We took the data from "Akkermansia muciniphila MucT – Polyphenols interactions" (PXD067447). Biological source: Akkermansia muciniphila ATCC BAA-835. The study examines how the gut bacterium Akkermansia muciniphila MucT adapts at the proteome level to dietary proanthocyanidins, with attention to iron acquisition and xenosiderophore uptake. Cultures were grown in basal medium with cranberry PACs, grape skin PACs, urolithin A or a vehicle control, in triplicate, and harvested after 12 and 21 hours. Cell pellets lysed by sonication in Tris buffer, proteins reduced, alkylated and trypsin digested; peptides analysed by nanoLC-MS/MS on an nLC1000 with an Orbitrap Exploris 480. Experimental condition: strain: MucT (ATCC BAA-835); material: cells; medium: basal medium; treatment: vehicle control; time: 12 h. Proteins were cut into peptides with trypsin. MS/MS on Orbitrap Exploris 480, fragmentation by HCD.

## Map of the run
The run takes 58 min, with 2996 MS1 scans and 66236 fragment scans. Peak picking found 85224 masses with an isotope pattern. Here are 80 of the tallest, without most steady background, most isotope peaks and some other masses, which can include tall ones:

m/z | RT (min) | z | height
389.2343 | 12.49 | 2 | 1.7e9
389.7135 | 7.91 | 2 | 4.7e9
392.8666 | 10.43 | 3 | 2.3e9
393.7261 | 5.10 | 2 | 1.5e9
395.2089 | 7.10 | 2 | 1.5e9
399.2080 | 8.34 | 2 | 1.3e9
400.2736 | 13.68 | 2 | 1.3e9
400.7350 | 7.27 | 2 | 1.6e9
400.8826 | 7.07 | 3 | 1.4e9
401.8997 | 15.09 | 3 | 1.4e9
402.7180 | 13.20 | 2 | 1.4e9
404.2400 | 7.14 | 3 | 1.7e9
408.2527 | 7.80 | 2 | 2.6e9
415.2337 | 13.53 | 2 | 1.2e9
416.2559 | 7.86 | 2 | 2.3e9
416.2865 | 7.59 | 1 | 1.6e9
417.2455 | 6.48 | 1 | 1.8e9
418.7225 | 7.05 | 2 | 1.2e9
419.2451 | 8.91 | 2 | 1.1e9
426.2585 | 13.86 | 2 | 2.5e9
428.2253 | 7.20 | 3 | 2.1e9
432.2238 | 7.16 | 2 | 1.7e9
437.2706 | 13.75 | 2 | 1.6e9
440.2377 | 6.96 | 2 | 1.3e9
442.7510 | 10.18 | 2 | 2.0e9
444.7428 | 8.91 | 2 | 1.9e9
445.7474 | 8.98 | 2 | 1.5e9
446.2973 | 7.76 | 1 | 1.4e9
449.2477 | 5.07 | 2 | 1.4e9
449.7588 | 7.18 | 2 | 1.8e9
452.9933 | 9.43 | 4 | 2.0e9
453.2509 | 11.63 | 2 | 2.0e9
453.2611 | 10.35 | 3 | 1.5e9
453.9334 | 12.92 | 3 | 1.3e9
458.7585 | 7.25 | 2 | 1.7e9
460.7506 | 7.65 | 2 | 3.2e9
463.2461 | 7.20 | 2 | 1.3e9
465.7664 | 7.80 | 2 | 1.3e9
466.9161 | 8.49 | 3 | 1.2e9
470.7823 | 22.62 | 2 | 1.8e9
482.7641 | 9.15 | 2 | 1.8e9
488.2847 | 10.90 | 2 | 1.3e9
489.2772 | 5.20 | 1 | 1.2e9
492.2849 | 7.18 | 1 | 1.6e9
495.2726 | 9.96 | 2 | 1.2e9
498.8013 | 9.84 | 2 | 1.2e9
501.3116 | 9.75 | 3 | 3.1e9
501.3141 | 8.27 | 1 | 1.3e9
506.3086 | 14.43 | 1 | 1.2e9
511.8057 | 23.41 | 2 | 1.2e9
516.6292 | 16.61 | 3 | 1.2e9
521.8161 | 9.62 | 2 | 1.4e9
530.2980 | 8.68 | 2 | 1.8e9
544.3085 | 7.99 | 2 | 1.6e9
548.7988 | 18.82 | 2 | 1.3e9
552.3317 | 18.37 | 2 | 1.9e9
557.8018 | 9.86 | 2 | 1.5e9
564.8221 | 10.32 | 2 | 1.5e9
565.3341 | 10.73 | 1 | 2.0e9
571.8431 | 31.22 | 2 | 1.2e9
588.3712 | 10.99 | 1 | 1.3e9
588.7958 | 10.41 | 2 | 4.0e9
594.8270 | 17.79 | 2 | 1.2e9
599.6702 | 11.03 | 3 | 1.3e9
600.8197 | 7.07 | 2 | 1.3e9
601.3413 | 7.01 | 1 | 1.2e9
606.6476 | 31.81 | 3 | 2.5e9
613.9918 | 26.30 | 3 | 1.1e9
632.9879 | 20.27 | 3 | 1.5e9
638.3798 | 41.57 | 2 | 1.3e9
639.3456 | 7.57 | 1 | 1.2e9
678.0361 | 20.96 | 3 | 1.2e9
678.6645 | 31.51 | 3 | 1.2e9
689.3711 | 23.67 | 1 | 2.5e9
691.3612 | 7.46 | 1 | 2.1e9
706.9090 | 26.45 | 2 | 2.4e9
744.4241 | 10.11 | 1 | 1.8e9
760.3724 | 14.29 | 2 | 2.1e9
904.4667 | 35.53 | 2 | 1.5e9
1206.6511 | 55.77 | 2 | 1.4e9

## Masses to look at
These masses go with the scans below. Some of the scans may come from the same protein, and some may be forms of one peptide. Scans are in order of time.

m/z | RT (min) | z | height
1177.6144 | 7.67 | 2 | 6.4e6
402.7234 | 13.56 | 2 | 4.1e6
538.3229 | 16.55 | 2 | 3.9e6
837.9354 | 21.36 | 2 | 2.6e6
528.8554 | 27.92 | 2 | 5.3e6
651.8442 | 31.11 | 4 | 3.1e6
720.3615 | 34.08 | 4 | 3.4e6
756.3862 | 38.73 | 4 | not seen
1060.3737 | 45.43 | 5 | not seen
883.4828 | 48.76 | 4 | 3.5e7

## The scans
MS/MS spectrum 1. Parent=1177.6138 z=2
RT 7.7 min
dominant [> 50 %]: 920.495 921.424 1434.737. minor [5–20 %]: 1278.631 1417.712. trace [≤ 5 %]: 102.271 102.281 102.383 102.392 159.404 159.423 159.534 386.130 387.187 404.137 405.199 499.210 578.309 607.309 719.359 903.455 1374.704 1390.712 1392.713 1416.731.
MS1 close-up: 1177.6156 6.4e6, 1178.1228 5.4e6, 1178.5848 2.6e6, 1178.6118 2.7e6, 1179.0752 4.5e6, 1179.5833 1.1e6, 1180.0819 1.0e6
Marked peaks: no assignments
Peptide candidates: no reliable match

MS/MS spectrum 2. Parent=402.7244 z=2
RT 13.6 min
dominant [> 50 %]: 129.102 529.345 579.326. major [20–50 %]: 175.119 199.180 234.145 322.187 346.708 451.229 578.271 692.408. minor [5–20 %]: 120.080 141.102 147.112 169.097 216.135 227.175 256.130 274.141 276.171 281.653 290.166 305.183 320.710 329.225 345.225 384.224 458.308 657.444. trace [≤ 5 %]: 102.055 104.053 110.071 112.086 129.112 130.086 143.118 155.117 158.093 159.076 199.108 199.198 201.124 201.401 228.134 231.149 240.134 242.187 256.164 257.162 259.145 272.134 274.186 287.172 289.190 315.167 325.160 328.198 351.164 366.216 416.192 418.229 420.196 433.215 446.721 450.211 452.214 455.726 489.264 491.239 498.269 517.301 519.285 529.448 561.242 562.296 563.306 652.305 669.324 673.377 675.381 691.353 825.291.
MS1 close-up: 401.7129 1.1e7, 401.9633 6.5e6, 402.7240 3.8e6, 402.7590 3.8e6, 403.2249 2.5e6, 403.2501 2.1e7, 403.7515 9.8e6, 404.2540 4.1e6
Marked peaks: 175.12 (y1), 491.24 (y4), 578.27 (y5), 691.35 (y6), 227.18 (b2), 158.09 (y1-NH3), 272.13 (y2-NH3), 561.24 (y5-NH3), 498.27 (b5-H2O), 199.18 (a2), 104.05 (imm. M), 112.09 (imm. R-NH3), 129.11 (imm. R)
Peptide candidates:
1. LISAMNR, strong

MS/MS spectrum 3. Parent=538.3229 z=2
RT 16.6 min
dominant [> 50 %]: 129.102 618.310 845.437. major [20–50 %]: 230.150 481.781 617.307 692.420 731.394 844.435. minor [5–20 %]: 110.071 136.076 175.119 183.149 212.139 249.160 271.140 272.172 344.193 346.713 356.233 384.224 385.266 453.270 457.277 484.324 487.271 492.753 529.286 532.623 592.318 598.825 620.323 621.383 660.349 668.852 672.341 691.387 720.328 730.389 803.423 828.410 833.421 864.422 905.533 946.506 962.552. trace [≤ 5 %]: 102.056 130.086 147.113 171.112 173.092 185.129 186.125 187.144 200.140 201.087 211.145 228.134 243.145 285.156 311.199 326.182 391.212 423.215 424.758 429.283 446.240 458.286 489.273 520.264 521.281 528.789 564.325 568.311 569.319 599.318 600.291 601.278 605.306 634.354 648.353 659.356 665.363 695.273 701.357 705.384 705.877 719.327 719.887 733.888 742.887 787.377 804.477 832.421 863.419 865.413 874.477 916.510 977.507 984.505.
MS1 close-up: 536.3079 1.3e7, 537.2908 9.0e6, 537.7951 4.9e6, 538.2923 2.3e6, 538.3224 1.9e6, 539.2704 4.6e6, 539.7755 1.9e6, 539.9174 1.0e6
Marked peaks: 175.12 (y1), 272.17 (y2), 484.32 (y4), 621.38 (y5), 311.20 (y5 2+), 692.42 (y6), 346.71 (y6 2+), 424.76 (y8 2+), 905.53 (y9), 453.27 (y9 2+), 962.55 (y10), 481.78 (y10 2+), 171.11 (b2), 228.13 (b3), 285.16 (b4), 384.22 (b5), 592.32 (b7), 691.39 (b8), 804.48 (b9), 200.14 (a3), 564.33 (a7), 110.07 (imm. H)
Peptide candidates:
1. LGGGVAHVIPR, very strong
Likely co-fragmented peptide: TKNLPELCR (2+), giving 230.15 (b2), 344.19 (b3), 391.21 (y3), 457.28 (b4), 617.31 (y5), 730.39 (y6), 844.44 (y7)

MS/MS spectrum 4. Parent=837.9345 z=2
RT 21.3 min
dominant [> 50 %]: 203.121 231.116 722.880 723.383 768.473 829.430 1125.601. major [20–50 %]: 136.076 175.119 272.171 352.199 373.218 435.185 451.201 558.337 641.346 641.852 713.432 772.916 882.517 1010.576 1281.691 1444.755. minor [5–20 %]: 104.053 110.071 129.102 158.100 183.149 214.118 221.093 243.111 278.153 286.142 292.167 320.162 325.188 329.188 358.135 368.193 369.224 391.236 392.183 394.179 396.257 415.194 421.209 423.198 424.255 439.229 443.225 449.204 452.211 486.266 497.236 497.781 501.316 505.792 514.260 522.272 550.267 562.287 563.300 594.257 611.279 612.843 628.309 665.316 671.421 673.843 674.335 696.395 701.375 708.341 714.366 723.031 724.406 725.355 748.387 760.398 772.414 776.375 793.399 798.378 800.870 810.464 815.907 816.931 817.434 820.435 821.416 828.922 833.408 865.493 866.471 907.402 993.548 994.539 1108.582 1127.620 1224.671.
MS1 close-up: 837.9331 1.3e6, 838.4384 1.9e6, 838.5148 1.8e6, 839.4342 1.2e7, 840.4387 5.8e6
Marked peaks: 175.12 (y1), 272.17 (y2), 373.22 (y3), 501.32 (y4), 558.34 (y5), 671.42 (y6), 768.47 (y7), 882.52 (y8), 1010.58 (y9), 505.79 (y9 2+), 1125.60 (y10), 563.30 (y10 2+), 1224.67 (y11), 612.84 (y11 2+), 1281.69 (y12), 641.35 (y12 2+), 1444.76 (y13), 722.88 (y13 2+), 772.41 (y14 2+), 231.12 (b2), 394.18 (b3), 451.20 (b4), 550.27 (b5), 907.40 (b8), 865.49 (y8-NH3), 993.55 (y9-NH3), 1108.58 (y10-NH3), 714.37 (y13-NH3 2+), 203.12 (a2), 522.27 (a5), 828.92 (precursor-H2O 2+), 829.43 (precursor-NH3 2+), 221.09 (int(YG)), 243.11 (int(QN)), 320.16 (int(VYG)), 325.19 (int(NPI)), 358.14 (int(DQN)), 435.19 (int(YGVD)), 104.05 (imm. M), 136.08 (imm. Y), 641.85 (y12 2+ isotope), 723.38 (y13 2+ isotope), 772.92 (y14 2+ isotope)
Peptide candidates:
1. MVYGVDQNPIGKTPR, very strong

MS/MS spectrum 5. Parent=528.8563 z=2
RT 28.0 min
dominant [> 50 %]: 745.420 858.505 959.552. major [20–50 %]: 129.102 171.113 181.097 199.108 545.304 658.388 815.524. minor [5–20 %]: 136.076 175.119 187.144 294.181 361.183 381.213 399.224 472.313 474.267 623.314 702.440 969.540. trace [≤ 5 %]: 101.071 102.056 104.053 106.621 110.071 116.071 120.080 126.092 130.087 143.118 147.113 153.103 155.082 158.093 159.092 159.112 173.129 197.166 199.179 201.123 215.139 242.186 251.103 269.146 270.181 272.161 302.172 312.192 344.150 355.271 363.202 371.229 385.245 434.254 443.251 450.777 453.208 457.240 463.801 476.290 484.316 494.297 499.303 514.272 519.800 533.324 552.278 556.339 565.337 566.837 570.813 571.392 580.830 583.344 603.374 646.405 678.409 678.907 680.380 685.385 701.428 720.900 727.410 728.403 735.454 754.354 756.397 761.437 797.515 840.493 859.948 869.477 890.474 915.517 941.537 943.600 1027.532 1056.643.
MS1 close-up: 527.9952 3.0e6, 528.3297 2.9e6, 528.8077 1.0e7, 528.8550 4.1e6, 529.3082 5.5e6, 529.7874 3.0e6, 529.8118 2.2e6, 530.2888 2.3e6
Marked peaks: 147.11 (y1), 603.37 (y5), 702.44 (y6), 815.52 (y7), 472.31 (y8 2+), 242.19 (b2), 355.27 (b3), 797.52 (b7), 129.10 (y1-H2O), 130.09 (y1-NH3), 484.32 (y4-H2O), 463.80 (y8-NH3 2+), 102.06 (imm. E)
Peptide candidates:
1. LKLVTELIK, strong
Likely co-fragmented peptide: PTISLALGER (2+), giving 175.12 (y1), 199.11 (b2), 312.19 (b3), 361.18 (y3), 399.22 (b4), 474.27 (y4), 545.30 (y5), 583.34 (b6), 658.39 (y6), 745.42 (y7), 858.51 (y8), 959.55 (y9)

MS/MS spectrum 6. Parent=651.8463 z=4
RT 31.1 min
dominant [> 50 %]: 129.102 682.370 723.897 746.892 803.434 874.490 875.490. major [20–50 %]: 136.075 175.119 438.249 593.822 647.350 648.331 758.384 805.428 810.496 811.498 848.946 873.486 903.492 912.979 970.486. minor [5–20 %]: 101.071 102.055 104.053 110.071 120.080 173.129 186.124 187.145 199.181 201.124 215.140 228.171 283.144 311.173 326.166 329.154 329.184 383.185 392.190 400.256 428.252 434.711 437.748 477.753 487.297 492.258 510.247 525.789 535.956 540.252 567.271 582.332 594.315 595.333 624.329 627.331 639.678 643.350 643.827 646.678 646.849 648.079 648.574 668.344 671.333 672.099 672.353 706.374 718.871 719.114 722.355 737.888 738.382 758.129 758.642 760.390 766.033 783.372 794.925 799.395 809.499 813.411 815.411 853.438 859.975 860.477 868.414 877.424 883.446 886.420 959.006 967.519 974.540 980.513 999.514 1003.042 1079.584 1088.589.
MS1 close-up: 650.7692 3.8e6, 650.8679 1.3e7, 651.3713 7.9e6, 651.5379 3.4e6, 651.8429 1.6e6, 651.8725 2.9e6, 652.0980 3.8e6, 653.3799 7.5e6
Marked peaks: 175.12 (y1), 525.79 (y8 2+), 582.33 (y9 2+), 646.85 (y10 2+), 682.37 (y11 2+), 746.89 (y12 2+), 803.43 (y13 2+), 535.96 (y13 3+), 859.98 (y14 2+), 903.49 (y15 2+), 967.52 (y16 2+), 1003.04 (y17 2+), 228.17 (b2), 671.33 (b6), 799.40 (b7), 886.42 (b8), 999.51 (b9), 706.37 (b18 3+), 737.89 (y12-H2O 2+), 738.38 (y12-NH3 2+), 794.93 (y13-NH3 2+), 959.01 (y16-NH3 2+), 868.41 (b8-H2O), 434.71 (b8-H2O 2+), 648.33 (b12-NH3 2+), 647.35 (precursor-H2O 4+), 311.17 (int(QSL-H2O)), 329.18 (int(QSL)), 101.07 (imm. Q), 102.06 (imm. E), 136.08 (imm. Y), 860.48 (y14 2+ isotope)
Peptide candidates:
1. VKEDQAQSLLEAELKYDRELAR, very strong
Likely co-fragmented peptide: GRDPNKDQSYFLSLMRPDQIAR (4+), giving 329.15 (b3), 487.30 (y4), 540.25 (b5), 668.34 (b6), 783.37 (b7)

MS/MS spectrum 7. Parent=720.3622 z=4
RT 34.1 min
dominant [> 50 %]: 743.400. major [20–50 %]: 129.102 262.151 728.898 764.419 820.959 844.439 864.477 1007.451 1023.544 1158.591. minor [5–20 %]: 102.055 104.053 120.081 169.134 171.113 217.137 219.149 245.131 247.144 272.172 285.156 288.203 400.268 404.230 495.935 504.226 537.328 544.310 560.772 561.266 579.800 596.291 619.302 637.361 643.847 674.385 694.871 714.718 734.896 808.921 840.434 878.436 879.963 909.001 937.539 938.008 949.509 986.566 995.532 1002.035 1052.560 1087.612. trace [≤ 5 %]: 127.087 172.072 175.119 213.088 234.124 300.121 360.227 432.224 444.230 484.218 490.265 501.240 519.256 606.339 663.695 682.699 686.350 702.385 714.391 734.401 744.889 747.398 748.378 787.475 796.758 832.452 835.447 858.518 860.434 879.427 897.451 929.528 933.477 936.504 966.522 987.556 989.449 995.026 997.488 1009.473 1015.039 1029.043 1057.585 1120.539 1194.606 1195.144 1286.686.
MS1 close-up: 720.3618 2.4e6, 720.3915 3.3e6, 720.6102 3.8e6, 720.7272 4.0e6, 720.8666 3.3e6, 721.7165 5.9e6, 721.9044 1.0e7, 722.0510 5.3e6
Marked peaks: 175.12 (y1), 272.17 (y2), 400.27 (y3), 537.33 (y4), 674.39 (y5), 787.48 (y6), 858.52 (y7), 986.57 (y9), 1087.61 (y10), 544.31 (y10 2+), 637.36 (y12 2+), 694.87 (y13 2+), 743.40 (y14 2+), 495.94 (y14 3+), 808.92 (y15 2+), 844.44 (y16 2+), 879.96 (y17 2+), 936.50 (y18 2+), 245.13 (b2), 444.23 (b4), 1007.45 (b9), 1120.54 (b10), 734.40 (y14-H2O 2+), 734.90 (y14-NH3 2+), 484.22 (b5-NH3), 989.45 (b9-H2O), 217.14 (a2), 300.12 (int(PDS)), 102.06 (imm. E), 104.05 (imm. M), 120.08 (imm. F)
Peptide candidates:
1. IMAQGTFEELAAMPDSVTGAALHHKPR, very strong

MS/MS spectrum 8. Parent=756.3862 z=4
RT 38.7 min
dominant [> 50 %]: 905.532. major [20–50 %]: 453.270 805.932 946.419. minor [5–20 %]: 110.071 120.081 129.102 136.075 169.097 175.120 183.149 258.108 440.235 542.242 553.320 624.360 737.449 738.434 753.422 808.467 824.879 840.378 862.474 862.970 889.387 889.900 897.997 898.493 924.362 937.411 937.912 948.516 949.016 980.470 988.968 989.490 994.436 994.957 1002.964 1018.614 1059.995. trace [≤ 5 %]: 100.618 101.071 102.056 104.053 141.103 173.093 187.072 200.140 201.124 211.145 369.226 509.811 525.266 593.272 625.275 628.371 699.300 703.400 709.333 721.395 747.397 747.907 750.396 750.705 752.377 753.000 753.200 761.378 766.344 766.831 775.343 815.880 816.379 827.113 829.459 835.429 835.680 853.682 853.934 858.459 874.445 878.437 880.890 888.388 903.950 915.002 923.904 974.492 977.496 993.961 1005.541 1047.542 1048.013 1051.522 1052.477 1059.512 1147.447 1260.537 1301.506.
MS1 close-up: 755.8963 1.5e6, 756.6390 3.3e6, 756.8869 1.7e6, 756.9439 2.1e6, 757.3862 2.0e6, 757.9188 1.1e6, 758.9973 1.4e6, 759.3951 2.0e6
Marked peaks: 175.12 (y1), 440.24 (y3), 553.32 (y4), 624.36 (y5), 737.45 (y6), 369.23 (y6 2+), 808.47 (y7), 905.53 (y8), 453.27 (y8 2+), 1018.61 (y9), 509.81 (y9 2+), 924.36 (b7), 1052.48 (b8), 775.34 (b13 2+), 824.88 (b14 2+), 889.39 (b15 2+), 593.27 (b15 3+), 946.42 (b16 2+), 1002.96 (b17 2+), 1059.51 (b18 2+), 766.34 (b13-H2O 2+), 766.83 (b13-NH3 2+), 815.88 (b14-H2O 2+), 816.38 (b14-NH3 2+), 880.89 (b15-NH3 2+), 937.41 (b16-H2O 2+), 937.91 (b16-NH3 2+), 993.96 (b17-H2O 2+), 994.44 (b17-NH3 2+), 101.07 (a1), 141.10 (int(PA-CO)), 169.10 (int(PA)), 183.15 (int(LP-CO)), 187.07 (int(DA)), 211.15 (int(LP)), 102.06 (imm. E), 104.05 (imm. M), 110.07 (imm. H), 120.08 (imm. F)
Peptide candidates:
1. QFMDRMDKPDVDAVENILPAIALHQR, very strong

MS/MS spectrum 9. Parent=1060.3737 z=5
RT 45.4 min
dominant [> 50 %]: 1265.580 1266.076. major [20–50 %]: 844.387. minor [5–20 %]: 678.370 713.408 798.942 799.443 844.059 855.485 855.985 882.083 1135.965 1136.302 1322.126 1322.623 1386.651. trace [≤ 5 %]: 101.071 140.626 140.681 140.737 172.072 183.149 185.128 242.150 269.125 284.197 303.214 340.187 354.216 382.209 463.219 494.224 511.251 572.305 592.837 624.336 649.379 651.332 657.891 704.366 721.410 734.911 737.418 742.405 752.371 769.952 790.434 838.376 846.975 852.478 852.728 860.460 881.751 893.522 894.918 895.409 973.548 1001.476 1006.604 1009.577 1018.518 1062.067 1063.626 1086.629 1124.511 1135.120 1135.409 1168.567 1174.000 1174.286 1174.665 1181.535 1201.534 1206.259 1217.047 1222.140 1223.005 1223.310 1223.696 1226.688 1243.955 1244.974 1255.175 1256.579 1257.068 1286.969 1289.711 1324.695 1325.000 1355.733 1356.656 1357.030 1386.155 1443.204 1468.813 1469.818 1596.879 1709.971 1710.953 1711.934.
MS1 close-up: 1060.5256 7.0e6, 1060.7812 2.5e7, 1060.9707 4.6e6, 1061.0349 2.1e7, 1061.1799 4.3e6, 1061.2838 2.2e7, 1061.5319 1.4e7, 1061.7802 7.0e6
Marked peaks: no assignments
Peptide candidates: no peptide assigned
Seems to contain ions of: GNPLELLRLGYELQLPANMDNVAYYGRGPEENYADRK (4+), giving 172.07 (b2), 269.13 (b3), 303.21 (y2), 382.21 (b4), 511.25 (b5), 624.34 (b6), 737.42 (b7), 893.52 (b8), 1006.60 (b9), 1063.63 (b10), 1226.69 (b11), 1355.73 (b12), 1468.81 (b13), 1596.88 (b14)

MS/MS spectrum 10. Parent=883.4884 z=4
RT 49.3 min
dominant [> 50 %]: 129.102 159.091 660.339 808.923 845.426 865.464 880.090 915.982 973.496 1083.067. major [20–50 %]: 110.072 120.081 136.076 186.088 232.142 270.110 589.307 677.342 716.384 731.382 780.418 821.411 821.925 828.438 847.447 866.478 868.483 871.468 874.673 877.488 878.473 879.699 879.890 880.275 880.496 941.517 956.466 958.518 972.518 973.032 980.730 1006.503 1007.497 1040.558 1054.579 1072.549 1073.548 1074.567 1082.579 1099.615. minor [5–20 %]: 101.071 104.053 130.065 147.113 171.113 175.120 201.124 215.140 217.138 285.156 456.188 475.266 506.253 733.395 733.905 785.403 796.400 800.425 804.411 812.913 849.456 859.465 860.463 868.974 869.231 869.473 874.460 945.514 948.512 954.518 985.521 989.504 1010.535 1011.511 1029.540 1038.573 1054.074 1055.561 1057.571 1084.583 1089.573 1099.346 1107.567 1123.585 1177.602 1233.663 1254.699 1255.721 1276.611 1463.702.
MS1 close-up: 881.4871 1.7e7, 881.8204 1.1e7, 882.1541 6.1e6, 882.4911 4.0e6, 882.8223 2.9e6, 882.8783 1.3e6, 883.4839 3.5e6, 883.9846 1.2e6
Marked peaks: 147.11 (y1), 945.51 (y9), 716.38 (y14 2+), 780.42 (y15 2+), 808.92 (y16 2+), 865.46 (y17 2+), 915.98 (y18 2+), 1054.07 (y20 2+), 1082.58 (y21 2+), 201.12 (b2), 1254.70 (b12), 129.10 (y1-H2O), 101.07 (imm. Q), 136.08 (imm. Y), 1054.58 (y20 2+ isotope)
Peptide candidates:
1. ISDPLKLLSETGLGYLTLGQASNTLSGGEAQRLK, strong
Likely co-fragmented peptide: MLEGFVSLEPGDWLVQNAANSGVGR (3+), giving 175.12 (y1), 232.14 (y2), 475.27 (y5), 589.31 (y6), 731.38 (y8), 845.43 (y9), 1072.55 (y11)

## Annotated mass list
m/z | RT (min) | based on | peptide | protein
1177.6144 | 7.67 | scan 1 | unknown | -
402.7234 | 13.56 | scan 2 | LISAMNR | UvrABC system protein A (B2UPV5)
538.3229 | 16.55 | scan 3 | LGGGVAHVIPR | UvrABC system protein A (B2UPV5)
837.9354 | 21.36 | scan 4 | MVYGVDQNPIGKTPR | UvrABC system protein A (B2UPV5)
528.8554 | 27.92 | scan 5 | LKLVTELIK | UvrABC system protein A (B2UPV5)
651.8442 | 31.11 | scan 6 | VKEDQAQSLLEAELKYDRELAR | UvrABC system protein A (B2UPV5)
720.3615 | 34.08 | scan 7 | IMAQGTFEELAAMPDSVTGAALHHKPR | UvrABC system protein A (B2UPV5)
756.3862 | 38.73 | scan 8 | QFMDRMDKPDVDAVENILPAIALHQR | UvrABC system protein A (B2UPV5)
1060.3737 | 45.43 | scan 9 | unknown | -
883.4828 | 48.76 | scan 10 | ISDPLKLLSETGLGYLTLGQASNTLSGGEAQRLK | UvrABC system protein A (B2UPV5)

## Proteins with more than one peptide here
- Scans 2, 3, 4, 5, 6, 7, 8 and 10: 8 peptides of UvrABC system protein A (Amuc_2176, B2UPV5). These scans cover residues 68-93, 232-242, 522-528, 1254-1275, 1451-1477, 1569-1583 and 1691-1731 of its 1840 residues.